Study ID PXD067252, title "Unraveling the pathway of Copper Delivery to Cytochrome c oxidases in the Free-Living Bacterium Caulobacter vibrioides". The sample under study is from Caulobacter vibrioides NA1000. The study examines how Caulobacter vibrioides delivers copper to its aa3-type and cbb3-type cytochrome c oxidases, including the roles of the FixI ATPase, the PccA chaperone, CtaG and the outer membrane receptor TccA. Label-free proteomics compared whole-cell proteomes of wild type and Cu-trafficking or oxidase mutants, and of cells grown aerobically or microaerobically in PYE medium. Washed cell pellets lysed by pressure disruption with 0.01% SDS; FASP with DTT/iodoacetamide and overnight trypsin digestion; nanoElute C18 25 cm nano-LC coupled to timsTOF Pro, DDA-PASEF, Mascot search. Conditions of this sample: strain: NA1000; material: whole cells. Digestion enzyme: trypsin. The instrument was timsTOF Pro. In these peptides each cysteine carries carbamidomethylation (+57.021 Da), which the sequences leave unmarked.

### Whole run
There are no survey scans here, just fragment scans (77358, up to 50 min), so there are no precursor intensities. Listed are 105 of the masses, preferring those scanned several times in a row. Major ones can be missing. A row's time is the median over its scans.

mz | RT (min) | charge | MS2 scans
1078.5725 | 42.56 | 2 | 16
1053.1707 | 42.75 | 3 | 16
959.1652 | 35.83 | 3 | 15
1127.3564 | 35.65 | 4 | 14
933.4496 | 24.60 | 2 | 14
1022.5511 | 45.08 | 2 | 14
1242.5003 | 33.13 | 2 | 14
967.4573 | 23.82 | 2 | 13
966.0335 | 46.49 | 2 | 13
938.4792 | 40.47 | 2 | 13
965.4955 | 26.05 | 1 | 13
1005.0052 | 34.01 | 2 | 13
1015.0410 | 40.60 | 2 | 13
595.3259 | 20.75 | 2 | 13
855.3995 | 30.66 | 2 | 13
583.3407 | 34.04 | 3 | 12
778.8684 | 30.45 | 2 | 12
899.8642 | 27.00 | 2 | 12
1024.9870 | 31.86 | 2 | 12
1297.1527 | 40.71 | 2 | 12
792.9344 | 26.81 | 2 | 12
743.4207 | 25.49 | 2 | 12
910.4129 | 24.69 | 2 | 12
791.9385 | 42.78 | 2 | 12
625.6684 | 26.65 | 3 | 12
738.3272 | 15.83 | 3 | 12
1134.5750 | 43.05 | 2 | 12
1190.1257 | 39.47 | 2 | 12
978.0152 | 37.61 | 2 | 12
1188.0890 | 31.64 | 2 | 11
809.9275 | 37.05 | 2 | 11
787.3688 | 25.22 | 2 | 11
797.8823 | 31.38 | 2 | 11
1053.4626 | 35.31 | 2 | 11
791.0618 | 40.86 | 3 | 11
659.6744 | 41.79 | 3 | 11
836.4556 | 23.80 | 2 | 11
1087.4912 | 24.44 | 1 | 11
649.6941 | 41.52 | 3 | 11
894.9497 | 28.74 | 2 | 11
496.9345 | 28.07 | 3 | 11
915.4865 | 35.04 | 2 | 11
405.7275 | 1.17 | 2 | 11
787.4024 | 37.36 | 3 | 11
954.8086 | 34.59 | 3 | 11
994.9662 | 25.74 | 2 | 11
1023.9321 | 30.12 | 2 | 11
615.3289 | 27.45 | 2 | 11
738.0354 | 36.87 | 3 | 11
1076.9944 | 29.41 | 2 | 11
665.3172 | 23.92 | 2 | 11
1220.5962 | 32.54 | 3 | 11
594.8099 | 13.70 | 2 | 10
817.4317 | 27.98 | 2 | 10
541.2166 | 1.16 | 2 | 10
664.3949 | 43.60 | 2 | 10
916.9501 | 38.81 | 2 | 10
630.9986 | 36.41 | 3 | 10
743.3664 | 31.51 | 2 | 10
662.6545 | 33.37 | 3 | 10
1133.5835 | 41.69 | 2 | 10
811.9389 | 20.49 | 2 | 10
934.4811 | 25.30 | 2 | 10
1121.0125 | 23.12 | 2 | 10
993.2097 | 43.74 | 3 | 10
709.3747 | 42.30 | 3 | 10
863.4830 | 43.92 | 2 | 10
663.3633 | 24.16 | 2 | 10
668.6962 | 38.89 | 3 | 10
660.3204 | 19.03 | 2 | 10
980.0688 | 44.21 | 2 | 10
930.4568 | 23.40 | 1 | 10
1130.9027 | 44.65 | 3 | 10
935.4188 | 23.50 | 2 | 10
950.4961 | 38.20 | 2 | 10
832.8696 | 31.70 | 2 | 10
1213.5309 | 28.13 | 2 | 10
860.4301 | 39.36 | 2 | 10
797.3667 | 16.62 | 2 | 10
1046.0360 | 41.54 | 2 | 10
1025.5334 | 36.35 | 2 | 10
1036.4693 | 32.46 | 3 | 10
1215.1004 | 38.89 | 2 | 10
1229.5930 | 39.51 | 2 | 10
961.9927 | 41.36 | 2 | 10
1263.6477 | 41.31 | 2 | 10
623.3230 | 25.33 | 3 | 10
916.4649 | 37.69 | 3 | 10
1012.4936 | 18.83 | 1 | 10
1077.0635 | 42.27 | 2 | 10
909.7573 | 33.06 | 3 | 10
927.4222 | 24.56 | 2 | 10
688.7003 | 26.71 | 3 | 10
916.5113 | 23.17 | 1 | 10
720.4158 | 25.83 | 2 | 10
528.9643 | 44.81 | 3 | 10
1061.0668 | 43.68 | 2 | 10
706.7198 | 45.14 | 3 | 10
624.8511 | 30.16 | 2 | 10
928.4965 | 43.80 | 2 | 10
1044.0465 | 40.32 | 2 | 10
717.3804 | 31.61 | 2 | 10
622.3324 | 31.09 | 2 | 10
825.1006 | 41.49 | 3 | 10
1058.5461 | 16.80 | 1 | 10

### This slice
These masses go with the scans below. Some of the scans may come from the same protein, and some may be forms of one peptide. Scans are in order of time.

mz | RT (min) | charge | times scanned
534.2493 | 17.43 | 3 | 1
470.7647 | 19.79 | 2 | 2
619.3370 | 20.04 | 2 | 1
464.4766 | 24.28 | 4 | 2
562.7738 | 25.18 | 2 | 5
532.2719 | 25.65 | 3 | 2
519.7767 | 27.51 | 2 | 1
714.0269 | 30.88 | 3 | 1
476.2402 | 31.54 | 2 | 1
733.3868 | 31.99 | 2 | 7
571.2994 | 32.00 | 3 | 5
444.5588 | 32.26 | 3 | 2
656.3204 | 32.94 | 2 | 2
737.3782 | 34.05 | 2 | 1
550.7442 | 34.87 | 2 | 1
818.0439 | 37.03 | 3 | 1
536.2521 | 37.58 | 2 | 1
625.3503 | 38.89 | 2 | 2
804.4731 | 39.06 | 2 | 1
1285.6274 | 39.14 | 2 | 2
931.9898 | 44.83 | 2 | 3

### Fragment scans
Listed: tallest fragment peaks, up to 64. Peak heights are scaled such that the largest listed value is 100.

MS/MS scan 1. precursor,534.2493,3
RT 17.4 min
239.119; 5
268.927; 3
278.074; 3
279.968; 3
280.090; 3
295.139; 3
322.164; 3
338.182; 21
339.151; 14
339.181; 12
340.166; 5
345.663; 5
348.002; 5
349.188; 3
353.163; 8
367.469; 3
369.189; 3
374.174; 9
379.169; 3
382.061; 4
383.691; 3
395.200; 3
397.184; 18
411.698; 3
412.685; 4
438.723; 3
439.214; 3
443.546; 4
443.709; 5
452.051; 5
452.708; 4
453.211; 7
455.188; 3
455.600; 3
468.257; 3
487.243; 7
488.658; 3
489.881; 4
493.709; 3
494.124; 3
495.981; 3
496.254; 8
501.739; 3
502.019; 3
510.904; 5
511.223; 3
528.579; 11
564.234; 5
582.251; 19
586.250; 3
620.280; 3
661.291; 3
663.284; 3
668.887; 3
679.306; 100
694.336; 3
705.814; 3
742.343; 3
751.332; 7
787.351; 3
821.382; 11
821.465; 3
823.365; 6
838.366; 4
Peptide call: VGTHTPNGGTPEDYR [almost certain]
Source protein: CRP-family transcription regulator (CCNA_01478, A0A0H3C6P7)
Annotated peaks:
- y2, 338.182
- y3, 453.211
- y4, 582.251
- y5, 679.306
- y14 2+, 751.332
- b4, 395.200
- b5, 496.254
- b9, 821.382
- y4-H2O, 564.234
- y5-H2O, 661.291
- y14-H2O 2+, 742.343
- b7-NH3 2+, 345.663
- b8-NH3 2+, 374.174
- b11-NH3 2+, 501.739
- a5, 468.257
- parent-NH3 3+, 528.579
- int GTHT, 397.184

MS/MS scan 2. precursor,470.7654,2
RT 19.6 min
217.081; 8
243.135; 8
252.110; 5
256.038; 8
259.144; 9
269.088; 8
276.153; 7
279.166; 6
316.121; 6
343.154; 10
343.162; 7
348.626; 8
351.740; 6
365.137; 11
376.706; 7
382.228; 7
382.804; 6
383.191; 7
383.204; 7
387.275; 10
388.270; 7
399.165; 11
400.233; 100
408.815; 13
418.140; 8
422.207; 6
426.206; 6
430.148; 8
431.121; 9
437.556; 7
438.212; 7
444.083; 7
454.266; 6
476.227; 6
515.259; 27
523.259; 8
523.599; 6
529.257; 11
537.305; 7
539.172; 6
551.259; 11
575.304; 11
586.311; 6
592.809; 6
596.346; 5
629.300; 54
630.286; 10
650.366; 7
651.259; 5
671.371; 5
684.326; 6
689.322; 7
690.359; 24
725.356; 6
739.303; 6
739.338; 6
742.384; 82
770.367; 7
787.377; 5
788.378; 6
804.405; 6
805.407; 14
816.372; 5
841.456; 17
Peptide call: VVLNDPQR [almost certain]
Source protein: PTS system, N-acetylglucosamine-specific IIBC component (CCNA_00458, A0A0H3C5G3)
Annotated peaks:
- y3, 400.233
- y4, 515.259
- y5, 629.300
- y6, 742.384
- y7, 841.456
- y3-NH3, 383.204
- y6-NH3, 725.356
- int LND, 343.162

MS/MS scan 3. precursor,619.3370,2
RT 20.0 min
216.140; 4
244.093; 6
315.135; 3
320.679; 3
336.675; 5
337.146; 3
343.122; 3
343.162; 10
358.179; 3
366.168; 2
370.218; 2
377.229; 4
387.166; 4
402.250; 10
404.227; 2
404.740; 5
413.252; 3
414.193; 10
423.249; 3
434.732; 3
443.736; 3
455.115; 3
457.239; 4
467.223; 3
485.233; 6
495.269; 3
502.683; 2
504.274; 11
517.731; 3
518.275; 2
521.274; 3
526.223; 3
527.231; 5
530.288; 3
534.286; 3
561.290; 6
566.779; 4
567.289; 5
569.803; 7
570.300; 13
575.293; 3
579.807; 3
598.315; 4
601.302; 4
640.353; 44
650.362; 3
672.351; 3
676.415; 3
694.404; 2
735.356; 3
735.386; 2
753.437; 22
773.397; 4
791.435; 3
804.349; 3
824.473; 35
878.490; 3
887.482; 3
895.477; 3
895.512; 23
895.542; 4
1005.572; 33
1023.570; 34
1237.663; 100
Peptide call: VDQAALHTAGVR [almost certain]
Source protein: PTS system, N-acetylglucosamine-specific IIBC component (CCNA_00458, A0A0H3C5G3)
Annotated peaks:
- y4, 402.250
- y6, 640.353
- y6 2+, 320.679
- y7, 753.437
- y7 2+, 377.229
- y8, 824.473
- y9, 895.512
- y10, 1023.570
- y11 2+, 569.803
- b3, 343.162
- b4, 414.193
- b5, 485.233
- b6, 598.315
- b7, 735.386
- y8-NH3 2+, 404.227
- y9-NH3, 878.490
- y10-H2O, 1005.572
- y11-NH3 2+, 561.290
- b5-H2O, 467.223
- a5, 457.239
- parent, 1237.663
- int DQ, 244.093

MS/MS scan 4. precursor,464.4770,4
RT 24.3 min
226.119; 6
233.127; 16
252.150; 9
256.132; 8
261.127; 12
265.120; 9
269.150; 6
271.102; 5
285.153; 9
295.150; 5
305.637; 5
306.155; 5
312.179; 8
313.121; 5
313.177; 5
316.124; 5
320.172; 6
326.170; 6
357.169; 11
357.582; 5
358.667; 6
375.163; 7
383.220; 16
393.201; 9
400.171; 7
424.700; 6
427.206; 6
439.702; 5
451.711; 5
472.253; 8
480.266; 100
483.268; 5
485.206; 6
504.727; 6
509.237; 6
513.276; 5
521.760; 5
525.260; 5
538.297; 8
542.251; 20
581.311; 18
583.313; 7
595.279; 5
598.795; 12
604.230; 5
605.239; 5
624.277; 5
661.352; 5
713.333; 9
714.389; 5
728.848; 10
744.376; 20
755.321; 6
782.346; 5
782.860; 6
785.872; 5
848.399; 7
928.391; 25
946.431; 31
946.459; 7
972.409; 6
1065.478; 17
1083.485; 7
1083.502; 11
Peptide call: NAVNPYLHSDYTPAHR [almost certain]
Source protein: Signal peptide peptidase A (sppA, A0A0H3C8B4)
Annotated peaks:
- y2, 312.179
- y3, 383.220
- y4, 480.266
- y5, 581.311
- y6, 744.376
- y8, 946.431
- y9, 1083.502
- y9 2+, 542.251
- y10 2+, 598.795
- y12 2+, 728.848
- y13 2+, 785.872
- b3, 285.153
- y2-NH3, 295.150
- y9-H2O, 1065.478
- int YT, 265.120
- int PAH, 306.155
- int NPY, 375.163

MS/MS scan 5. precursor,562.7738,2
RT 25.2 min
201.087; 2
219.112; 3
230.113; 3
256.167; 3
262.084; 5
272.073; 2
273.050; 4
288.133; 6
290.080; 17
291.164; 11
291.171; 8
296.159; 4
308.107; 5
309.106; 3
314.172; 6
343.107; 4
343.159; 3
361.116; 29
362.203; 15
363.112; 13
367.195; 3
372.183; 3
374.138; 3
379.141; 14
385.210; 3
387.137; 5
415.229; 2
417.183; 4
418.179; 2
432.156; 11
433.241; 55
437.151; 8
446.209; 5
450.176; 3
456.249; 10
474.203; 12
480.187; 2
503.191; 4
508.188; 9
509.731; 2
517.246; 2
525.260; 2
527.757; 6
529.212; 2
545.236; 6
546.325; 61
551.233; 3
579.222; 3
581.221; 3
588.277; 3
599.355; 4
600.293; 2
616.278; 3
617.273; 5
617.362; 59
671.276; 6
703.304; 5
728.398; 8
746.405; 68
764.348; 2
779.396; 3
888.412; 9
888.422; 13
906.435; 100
Peptide call: AFCEAIAASGK [almost certain]
Source protein: Cell division protein FtsN (ftsN, B8GX61)
Annotated peaks:
- y3, 291.164
- y4, 362.203
- y5, 433.241
- y6, 546.325
- y7, 617.362
- y8, 746.405
- y9, 906.435
- b2, 219.112
- b3, 379.141
- b4, 508.188
- b5, 579.222
- y5-H2O, 415.229
- y7-H2O, 599.355
- y8-H2O, 728.398
- y9-H2O, 888.422
- int EA, 201.087
- int AAS, 230.113
- int AIA, 256.167
- int CE-CO, 262.084
- int CE-H2O, 272.073
- int CE, 290.080
- int EAI-H2O, 296.159
- int FC, 308.107
- int EAI, 314.172
- int CEA-H2O, 343.107
- int CEA, 361.116
- int EAIA, 385.210
- int FCE, 437.151
- int CEAI, 474.203

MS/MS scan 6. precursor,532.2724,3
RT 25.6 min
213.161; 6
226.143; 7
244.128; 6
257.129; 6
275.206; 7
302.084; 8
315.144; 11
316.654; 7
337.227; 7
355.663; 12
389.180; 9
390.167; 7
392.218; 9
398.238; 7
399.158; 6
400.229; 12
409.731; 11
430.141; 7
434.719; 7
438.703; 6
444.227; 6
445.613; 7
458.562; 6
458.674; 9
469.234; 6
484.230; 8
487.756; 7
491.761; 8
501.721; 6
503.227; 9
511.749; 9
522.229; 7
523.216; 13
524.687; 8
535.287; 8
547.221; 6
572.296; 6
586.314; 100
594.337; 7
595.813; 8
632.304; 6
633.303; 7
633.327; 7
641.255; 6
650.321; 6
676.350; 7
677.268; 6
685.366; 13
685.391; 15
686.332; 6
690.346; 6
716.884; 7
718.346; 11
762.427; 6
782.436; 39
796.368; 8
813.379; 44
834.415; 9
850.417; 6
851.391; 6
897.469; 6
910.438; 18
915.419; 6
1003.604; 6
Peptide call: YKDKYDPVWQPR [almost certain]
Source protein: Oxacillin resistance-associated protein fmtC (CCNA_02127, A0A0H3C9V2)
Annotated peaks:
- y3, 400.229
- y4, 586.314
- y5, 685.366
- y6, 782.436
- y7, 897.469
- b4, 535.287
- b6, 813.379
- b7, 910.438
- b3-H2O, 389.180
- b3-NH3, 390.167

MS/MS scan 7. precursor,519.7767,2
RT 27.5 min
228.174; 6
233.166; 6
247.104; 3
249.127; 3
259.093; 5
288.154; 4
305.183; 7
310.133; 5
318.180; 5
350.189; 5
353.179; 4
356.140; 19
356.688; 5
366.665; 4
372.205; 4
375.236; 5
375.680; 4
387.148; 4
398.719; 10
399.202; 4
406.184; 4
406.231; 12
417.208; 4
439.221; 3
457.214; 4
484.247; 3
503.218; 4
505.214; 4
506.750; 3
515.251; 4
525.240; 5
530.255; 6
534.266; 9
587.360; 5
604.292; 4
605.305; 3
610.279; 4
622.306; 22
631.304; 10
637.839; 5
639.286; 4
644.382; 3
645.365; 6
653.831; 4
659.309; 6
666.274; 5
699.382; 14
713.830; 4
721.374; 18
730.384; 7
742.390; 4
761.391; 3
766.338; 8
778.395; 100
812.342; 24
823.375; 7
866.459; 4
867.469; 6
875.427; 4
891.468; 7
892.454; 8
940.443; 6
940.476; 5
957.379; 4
Peptide call: FLGVSETSAK [almost certain]
Source protein: Signal peptide peptidase A (sppA, A0A0H3C8B4)
Annotated peaks:
- y3, 305.183
- y4, 406.231
- y6, 622.306
- y7, 721.374
- y8, 778.395
- b3, 318.180
- y3-NH3, 288.154
- y6-H2O, 604.292
- a2, 233.166

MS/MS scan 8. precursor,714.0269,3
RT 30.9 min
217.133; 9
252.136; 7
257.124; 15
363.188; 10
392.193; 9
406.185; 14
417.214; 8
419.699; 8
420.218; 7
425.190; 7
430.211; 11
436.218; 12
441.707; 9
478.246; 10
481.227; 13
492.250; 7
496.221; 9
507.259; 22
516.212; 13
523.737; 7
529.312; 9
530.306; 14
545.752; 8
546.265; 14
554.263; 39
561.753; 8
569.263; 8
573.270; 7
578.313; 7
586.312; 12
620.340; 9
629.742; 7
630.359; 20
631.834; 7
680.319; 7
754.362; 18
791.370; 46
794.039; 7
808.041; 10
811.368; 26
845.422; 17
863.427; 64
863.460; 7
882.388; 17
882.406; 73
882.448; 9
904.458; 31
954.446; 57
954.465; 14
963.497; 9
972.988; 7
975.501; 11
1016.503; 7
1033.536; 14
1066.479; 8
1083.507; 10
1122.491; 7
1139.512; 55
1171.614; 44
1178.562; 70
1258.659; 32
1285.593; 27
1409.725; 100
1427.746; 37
Peptide call: DGVRGPNDAPQAVGTEVAQMK [highly likely]
Source protein: Cell division protein FtsN (ftsN, B8GX61)
Annotated peaks:
- y8, 863.427
- y10, 1033.536
- b8, 811.368
- b8 2+, 406.185
- b9, 882.406
- b9 2+, 441.707
- b11 2+, 554.263
- b12, 1178.562
- y8-H2O, 845.422
- y10-NH3, 1016.503
- y19-H2O 2+, 975.501
- b10-H2O 2+, 481.227
- b11-NH3 2+, 545.752
- int VAQM, 430.211
Probably mixed in: AAFGQAEYDITDK/2 at m/z 714.84, with y3 363.188, b6 546.265, y6 754.362, y8 954.446, b10 1066.479

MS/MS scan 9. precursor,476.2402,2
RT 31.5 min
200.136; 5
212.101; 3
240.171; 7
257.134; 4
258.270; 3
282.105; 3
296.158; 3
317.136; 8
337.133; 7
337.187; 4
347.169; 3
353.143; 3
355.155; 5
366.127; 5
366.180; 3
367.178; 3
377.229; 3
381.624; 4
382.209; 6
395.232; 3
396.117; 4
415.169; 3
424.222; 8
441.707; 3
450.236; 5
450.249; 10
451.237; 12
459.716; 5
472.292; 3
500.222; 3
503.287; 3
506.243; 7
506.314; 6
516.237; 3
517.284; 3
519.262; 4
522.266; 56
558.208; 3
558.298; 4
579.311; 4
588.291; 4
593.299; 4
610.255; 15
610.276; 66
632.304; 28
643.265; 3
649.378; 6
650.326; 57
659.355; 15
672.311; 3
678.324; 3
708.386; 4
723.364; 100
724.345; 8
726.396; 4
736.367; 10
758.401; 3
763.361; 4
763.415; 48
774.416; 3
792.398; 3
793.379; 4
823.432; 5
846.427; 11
Peptide call: GMIQAFER [highly likely]
Source protein: Outer membrane pilus secretion channel CpaC (cpaC, A0A0H3CC36)
Annotated peaks:
- y4, 522.266
- y5, 650.326
- y6, 763.415
- y6 2+, 382.209
- int QAF, 347.169

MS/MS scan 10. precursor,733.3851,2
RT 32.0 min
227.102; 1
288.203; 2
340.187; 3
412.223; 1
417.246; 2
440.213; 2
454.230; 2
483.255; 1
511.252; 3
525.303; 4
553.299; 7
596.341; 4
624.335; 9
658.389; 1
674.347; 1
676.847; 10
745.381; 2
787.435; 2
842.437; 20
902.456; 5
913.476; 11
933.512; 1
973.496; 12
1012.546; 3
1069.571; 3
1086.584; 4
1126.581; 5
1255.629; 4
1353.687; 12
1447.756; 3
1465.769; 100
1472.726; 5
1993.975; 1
Peptide call: LPEGGVAPAAADELR [almost certain]
Source protein: Signal peptide peptidase A (sppA, A0A0H3C8B4)
Annotated peaks:
- y2, 288.203
- y3, 417.246
- y6, 674.347
- y7, 745.381
- y8, 842.437
- y9, 913.476
- y10, 1012.546
- y11, 1069.571
- y12, 1126.581
- y13, 1255.629
- y14 2+, 676.847
- b3, 340.187
- b5, 454.230
- b6, 553.299
- b7, 624.335
- a6, 525.303
- a7, 596.341
- parent, 1465.769
- int PEGGV, 440.213
- int PEGGVA, 511.252

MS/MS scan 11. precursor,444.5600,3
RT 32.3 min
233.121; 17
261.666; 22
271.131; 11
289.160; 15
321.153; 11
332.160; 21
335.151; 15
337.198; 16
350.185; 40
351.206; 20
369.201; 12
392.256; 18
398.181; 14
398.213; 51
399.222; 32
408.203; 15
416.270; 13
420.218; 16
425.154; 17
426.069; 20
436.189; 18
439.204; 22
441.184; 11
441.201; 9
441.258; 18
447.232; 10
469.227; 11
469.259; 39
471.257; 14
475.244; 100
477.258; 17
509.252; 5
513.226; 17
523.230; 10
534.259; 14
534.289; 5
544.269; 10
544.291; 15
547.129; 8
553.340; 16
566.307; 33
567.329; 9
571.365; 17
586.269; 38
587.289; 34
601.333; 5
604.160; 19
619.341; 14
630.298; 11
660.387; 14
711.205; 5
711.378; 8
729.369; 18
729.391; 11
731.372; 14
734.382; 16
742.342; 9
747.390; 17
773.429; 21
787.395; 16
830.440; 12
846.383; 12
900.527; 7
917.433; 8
Peptide call: FLHAPYQWGGR [almost certain]
Source protein: NlpC/P60 family protein (CCNA_03031, A0A0H3CC60)
Annotated peaks:
- y3, 289.160
- y4, 475.244
- b3, 398.213
- b4, 469.259
- b5, 566.307
- b6, 729.369
- y5-NH3, 586.269
- y7-NH3, 846.383
- y8-NH3, 917.433
- b7-H2O 2+, 420.218
- a4, 441.258
- int APY, 332.160

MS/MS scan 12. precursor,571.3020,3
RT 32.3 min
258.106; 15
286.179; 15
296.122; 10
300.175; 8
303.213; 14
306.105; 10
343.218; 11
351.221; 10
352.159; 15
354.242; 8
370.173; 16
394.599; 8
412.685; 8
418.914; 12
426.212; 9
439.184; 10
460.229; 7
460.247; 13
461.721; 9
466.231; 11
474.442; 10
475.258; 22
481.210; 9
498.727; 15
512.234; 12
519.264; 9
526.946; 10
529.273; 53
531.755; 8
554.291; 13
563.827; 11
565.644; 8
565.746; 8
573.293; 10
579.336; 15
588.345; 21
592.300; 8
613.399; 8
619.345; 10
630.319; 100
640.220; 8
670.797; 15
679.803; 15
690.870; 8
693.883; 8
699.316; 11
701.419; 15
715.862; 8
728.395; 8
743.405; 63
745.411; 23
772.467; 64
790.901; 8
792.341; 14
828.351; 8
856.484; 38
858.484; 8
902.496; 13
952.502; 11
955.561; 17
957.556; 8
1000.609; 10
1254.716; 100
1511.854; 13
Peptide call: AEGAEPSANLALLGDKR [almost certain]
Source protein: Oxacillin resistance-associated protein fmtC (CCNA_02127, A0A0H3C9V2)
Annotated peaks:
- y2, 303.213
- y4, 475.258
- y5, 588.345
- y6, 701.419
- y6 2+, 351.221
- y7, 772.467
- y11 2+, 579.336
- y12, 1254.716
- b3, 258.106
- y12-NH3 2+, 619.345
- int PSAN, 370.173
- int PSANLA, 554.291

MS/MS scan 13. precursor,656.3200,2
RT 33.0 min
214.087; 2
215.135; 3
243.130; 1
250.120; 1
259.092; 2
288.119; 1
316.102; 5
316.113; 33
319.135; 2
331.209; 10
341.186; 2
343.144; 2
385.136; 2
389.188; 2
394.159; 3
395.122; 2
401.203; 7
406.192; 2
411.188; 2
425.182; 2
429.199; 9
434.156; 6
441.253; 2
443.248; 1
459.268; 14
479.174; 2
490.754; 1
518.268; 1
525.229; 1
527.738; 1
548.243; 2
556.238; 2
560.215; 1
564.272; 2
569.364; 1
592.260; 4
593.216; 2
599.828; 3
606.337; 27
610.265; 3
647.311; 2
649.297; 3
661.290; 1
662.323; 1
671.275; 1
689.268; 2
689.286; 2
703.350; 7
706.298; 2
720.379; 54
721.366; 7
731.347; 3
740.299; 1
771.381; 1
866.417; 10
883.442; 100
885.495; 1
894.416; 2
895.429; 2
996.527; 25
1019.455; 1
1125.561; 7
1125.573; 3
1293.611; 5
Peptide call: GEEIYNFQGVR [almost certain]
Source protein: Oxacillin resistance-associated protein fmtC (CCNA_02127, A0A0H3C9V2)
Annotated peaks:
- y3, 331.209
- y4, 459.268
- y5, 606.337
- y6, 720.379
- y7, 883.442
- y8, 996.527
- y9, 1125.573
- b3, 316.113
- b4, 429.199
- b5, 592.260
- b6, 706.298
- y6-NH3, 703.350
- y7-NH3, 866.417
- b4-H2O, 411.188
- a3, 288.119
- a4, 401.203
- parent-H2O 2+, 647.311
- int EE, 259.092
- int YNF, 425.182

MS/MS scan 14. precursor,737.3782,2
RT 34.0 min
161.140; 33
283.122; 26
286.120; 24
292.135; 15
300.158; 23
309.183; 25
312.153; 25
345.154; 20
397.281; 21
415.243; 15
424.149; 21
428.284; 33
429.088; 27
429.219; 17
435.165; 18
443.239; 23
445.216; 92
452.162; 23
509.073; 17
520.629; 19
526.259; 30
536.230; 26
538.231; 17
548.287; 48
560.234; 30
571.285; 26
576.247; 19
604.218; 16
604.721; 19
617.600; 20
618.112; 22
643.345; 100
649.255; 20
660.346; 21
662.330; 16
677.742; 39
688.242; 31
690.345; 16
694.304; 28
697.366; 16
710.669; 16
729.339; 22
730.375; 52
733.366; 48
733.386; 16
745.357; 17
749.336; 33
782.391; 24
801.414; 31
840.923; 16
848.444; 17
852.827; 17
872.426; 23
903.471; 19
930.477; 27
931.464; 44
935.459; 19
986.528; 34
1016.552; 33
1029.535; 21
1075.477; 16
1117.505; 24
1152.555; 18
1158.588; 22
Peptide call: MLAEVEAANADLAR [highly likely]
Source protein: Uncharacterized protein (CCNA_03497, A0A0H3CF35)
Annotated peaks:
- y7, 730.375
- y8, 801.414
- y9, 930.477
- y10, 1029.535
- y11, 1158.588
- b4, 445.216
- y11-NH3 2+, 571.285

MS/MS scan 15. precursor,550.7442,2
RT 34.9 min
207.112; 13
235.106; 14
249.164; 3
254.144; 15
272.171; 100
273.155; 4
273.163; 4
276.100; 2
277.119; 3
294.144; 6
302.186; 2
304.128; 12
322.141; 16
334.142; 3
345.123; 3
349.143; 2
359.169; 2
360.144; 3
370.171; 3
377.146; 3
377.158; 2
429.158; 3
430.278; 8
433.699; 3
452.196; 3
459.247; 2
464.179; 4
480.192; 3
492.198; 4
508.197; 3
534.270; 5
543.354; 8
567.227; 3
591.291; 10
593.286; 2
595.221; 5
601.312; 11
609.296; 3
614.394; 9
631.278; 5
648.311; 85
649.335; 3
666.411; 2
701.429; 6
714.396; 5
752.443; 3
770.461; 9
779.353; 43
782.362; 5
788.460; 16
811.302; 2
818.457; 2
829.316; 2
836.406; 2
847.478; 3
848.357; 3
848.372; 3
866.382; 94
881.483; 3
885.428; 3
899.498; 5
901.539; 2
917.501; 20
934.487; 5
Peptide call: SFSMGGFDPR [almost certain]
Source protein: Oxacillin resistance-associated protein fmtC (CCNA_02127, A0A0H3C9V2)
Annotated peaks:
- y2, 272.171
- y4, 534.270
- y5, 591.291
- y6, 648.311
- y7, 779.353
- y8, 866.382
- y8 2+, 433.699
- b2, 235.106
- b3, 322.141
- b6, 567.227
- b8, 829.316
- y3-NH3, 370.171
- y6-NH3, 631.278
- y8-H2O, 848.372
- b3-H2O, 304.128
- b5-H2O, 492.198
- b8-H2O, 811.302
- a2, 207.112
- a3, 294.144
- int SMG, 276.100
- int GGFD, 377.146

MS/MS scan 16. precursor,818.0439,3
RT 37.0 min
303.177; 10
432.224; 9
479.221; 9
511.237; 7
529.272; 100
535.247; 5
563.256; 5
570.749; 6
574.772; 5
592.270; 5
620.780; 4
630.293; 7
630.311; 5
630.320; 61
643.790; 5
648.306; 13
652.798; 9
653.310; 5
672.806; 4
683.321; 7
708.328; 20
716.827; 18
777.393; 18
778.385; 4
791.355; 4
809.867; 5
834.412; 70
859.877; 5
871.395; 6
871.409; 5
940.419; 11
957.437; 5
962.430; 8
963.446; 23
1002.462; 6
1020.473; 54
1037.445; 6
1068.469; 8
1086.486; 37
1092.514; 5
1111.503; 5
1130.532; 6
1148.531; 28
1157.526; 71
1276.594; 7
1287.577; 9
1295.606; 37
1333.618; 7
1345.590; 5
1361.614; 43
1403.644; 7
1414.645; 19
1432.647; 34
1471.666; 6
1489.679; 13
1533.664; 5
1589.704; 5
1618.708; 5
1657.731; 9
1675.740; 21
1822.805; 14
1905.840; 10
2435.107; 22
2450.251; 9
Peptide call: DLHVGADYSQAFGAGEGFTPEQR [almost certain]
Source protein: Signal peptide peptidase A (sppA, A0A0H3C8B4)
Annotated peaks:
- y2, 303.177
- y3, 432.224
- y4, 529.272
- y5, 630.320
- y6, 777.393
- y7, 834.412
- y8, 963.446
- y9, 1020.473
- y11, 1148.531
- y11 2+, 574.772
- y12, 1295.606
- y12 2+, 648.306
- y15 2+, 791.355
- b7, 708.328
- b8, 871.395
- b10, 1086.486
- b11, 1157.526
- b12 2+, 652.798
- b13, 1361.614
- b14, 1432.647
- b14 2+, 716.827
- b15, 1489.679
- b16, 1618.708
- b16 2+, 809.867
- b17, 1675.740
- b18, 1822.805
- b19 2+, 962.430
- y9-H2O, 1002.462
- y11-H2O, 1130.532
- b9-H2O, 940.419
- b10-H2O, 1068.469
- b11-NH3 2+, 570.749
- b12-NH3, 1287.577
- b12-H2O 2+, 643.790
- b13-NH3 2+, 672.806
- b14-H2O, 1414.645
- b15-H2O, 1471.666
- b17-H2O, 1657.731
- b19-H2O, 1905.840
- a13, 1333.618

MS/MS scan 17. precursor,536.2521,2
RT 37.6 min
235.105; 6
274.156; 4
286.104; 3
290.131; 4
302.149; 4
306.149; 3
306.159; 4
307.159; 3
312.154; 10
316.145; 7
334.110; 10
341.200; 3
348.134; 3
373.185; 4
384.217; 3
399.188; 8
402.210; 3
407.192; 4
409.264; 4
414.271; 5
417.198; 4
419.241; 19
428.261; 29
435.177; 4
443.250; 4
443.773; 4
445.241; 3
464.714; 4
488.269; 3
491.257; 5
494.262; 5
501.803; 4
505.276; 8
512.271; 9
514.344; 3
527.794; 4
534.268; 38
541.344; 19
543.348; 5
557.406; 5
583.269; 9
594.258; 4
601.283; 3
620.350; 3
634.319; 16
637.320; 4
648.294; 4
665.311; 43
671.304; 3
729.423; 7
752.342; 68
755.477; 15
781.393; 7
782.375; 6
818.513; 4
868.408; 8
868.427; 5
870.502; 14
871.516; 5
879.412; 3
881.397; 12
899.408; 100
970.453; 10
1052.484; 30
Peptide call: TAFSMDLMR [almost certain]
Source protein: Oxacillin resistance-associated protein fmtC (CCNA_02127, A0A0H3C9V2)
Annotated peaks:
- y2, 306.159
- y3, 419.241
- y4, 534.268
- y5, 665.311
- y6, 752.342
- y7, 899.408
- y8, 970.453
- b4, 407.192
- y7-H2O, 881.397
- b3-H2O, 302.149
- int FS, 235.105
Probably mixed in: SIDTLIPVGR/2 at m/z 535.81, with b4 417.198, y4 428.261, y5 541.344, y7 755.477, y8 870.502

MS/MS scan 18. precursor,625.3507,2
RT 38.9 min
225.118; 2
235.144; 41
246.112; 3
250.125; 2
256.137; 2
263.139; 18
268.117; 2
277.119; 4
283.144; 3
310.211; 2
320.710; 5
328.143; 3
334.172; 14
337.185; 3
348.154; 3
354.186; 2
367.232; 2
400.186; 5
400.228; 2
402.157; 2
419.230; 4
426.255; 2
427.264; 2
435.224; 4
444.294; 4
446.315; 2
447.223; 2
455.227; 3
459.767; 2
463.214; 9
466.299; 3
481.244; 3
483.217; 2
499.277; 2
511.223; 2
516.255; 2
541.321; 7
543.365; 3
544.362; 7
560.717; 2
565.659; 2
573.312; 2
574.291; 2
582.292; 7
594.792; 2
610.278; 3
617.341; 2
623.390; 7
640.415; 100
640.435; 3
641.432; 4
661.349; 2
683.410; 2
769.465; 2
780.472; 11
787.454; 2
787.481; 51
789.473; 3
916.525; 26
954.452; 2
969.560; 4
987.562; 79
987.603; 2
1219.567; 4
Peptide call: YVAEFPVAVVR [almost certain]
Source protein: Oxacillin resistance-associated protein fmtC (CCNA_02127, A0A0H3C9V2)
Annotated peaks:
- y4, 444.294
- y5, 543.365
- y6, 640.415
- y6 2+, 320.710
- y7, 787.481
- y8, 916.525
- y9, 987.562
- b2, 263.139
- b3, 334.172
- b4, 463.214
- y4-NH3, 427.264
- y6-NH3, 623.390
- y9-H2O, 969.560
- a2, 235.144
- a4, 435.224
- int EF, 277.119
- int AEF, 348.154
- int PVAV, 367.232
- int VAEF, 447.223
- int PVAVV, 466.299

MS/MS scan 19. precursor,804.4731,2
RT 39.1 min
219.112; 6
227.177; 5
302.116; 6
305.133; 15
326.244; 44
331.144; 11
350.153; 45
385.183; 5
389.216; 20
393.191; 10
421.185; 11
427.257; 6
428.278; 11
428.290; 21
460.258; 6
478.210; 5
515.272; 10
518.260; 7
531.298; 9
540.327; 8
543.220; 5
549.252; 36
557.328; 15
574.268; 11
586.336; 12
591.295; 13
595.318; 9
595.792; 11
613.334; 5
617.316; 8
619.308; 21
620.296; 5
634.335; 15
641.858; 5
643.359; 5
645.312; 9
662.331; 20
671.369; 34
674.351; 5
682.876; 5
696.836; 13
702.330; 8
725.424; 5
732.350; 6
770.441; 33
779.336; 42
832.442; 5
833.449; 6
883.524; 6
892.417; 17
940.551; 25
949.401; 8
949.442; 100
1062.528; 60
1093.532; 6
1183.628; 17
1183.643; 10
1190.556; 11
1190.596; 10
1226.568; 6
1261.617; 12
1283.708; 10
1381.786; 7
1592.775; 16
Peptide call: LIVVDQGLVNEPALK [almost certain]
Source protein: PTS system, N-acetylglucosamine-specific IIBC component (CCNA_00458, A0A0H3C5G3)
Annotated peaks:
- y4, 428.290
- y5, 557.328
- y6, 671.369
- y7, 770.441
- y8, 883.524
- y9, 940.551
- y11, 1183.628
- y12 2+, 641.858
- y13, 1381.786
- b2, 227.177
- b3, 326.244
- b7, 725.424
- y13-NH3 2+, 682.876
- int IVVD, 427.257

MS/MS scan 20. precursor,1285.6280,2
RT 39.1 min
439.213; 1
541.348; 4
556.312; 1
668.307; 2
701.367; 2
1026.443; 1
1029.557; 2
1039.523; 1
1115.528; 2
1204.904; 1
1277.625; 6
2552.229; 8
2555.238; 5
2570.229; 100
Peptide call: QPVMQTPCTGPGWTAGSLCPVVAR [about even]
Source protein: Outer membrane pilus secretion channel CpaC (cpaC, A0A0H3CC36), if the peptide is right
Annotated peaks:
- y5, 541.348
- y6, 701.367
- y10, 1029.557
- b6-NH3, 668.307
- b9-NH3, 1026.443
- parent, 2570.229

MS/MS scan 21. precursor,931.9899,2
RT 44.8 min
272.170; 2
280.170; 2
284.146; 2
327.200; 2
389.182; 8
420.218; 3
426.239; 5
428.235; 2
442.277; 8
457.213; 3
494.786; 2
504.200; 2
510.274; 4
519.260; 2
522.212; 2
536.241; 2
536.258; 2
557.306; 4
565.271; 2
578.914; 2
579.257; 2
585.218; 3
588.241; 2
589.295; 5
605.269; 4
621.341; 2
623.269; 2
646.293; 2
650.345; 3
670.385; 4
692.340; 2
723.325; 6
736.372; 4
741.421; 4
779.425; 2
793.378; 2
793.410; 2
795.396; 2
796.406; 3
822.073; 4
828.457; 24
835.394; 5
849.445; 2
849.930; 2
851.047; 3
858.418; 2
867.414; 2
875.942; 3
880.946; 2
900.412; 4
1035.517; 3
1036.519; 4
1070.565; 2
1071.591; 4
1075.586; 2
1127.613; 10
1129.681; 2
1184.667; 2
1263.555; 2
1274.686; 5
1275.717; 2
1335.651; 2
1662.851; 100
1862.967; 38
Peptide call: LSPGAYFGEISAIDGLPR [almost certain]
Source protein: CRP-family transcription regulator (CCNA_01478, A0A0H3C6P7)
Annotated peaks:
- y2, 272.170
- y4, 442.277
- y5, 557.306
- y6, 670.385
- y7, 741.421
- y8, 828.457
- y10, 1070.565
- y11, 1127.613
- y12, 1274.686
- y16, 1662.851
- b5, 426.239
- b6, 589.295
- b7, 736.372
- b8, 793.378
- b10, 1035.517
- b3-H2O, 280.170
- parent, 1862.967
- int PGAY, 389.182

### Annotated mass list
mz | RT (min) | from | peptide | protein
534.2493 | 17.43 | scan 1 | VGTHTPNGGTPEDYR | CRP-family transcription regulator (A0A0H3C6P7)
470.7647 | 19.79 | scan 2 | VVLNDPQR | PTS system, N-acetylglucosamine-specific IIBC component (A0A0H3C5G3)
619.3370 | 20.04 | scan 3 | VDQAALHTAGVR | PTS system, N-acetylglucosamine-specific IIBC component (A0A0H3C5G3)
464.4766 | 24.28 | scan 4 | NAVNPYLHSDYTPAHR | sppA
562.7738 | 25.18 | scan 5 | AFCEAIAASGK | ftsN
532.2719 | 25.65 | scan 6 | YKDKYDPVWQPR | Oxacillin resistance-associated protein fmtC (A0A0H3C9V2)
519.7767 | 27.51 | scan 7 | FLGVSETSAK | sppA
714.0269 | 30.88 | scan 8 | DGVRGPNDAPQAVGTEVAQMK | ftsN
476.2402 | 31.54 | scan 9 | GMIQAFER | cpaC
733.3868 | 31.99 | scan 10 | LPEGGVAPAAADELR | sppA
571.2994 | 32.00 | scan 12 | AEGAEPSANLALLGDKR | Oxacillin resistance-associated protein fmtC (A0A0H3C9V2)
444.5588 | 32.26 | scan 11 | FLHAPYQWGGR | NlpC/P60 family protein (A0A0H3CC60)
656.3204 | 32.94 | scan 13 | GEEIYNFQGVR | Oxacillin resistance-associated protein fmtC (A0A0H3C9V2)
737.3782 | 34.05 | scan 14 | MLAEVEAANADLAR | Uncharacterized protein (A0A0H3CF35)
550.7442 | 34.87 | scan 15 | SFSMGGFDPR | Oxacillin resistance-associated protein fmtC (A0A0H3C9V2)
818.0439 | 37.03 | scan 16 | DLHVGADYSQAFGAGEGFTPEQR | sppA
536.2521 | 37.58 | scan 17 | TAFSMDLMR | Oxacillin resistance-associated protein fmtC (A0A0H3C9V2)
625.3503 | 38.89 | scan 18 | YVAEFPVAVVR | Oxacillin resistance-associated protein fmtC (A0A0H3C9V2)
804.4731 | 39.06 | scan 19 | LIVVDQGLVNEPALK | PTS system, N-acetylglucosamine-specific IIBC component (A0A0H3C5G3)
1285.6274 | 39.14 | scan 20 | QPVMQTPCTGPGWTAGSLCPVVAR (uncertain) | cpaC, if the peptide is right
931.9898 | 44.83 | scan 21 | LSPGAYFGEISAIDGLPR | CRP-family transcription regulator (A0A0H3C6P7)

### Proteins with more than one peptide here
- Scans 1 and 21: 2 peptides of CRP-family transcription regulator (CCNA_01478, A0A0H3C6P7). These scans cover residues 11-25 and 91-108 of its 248 residues.
- Scans 2, 3 and 19: 3 peptides of PTS system, N-acetylglucosamine-specific IIBC component (CCNA_00458, A0A0H3C5G3). These scans cover residues 445-459 and 536-555 of its 584 residues.
- Scans 4, 7, 10 and 16: 4 peptides of Signal peptide peptidase A (sppA, A0A0H3C8B4). These scans cover residues 95-109, 190-205, 431-453 and 543-552 of its 594 residues.
- Scans 5 and 8: 2 peptides of Cell division protein FtsN (ftsN, B8GX61). These scans cover residues 55-75 and 251-261 of its 266 residues.
- Scans 6, 12, 13, 15, 17 and 18: 6 peptides of Oxacillin resistance-associated protein fmtC (CCNA_02127, A0A0H3C9V2). These scans cover residues 227-243, 384-404, 422-430, 489-499 and 501-512 of its 553 residues.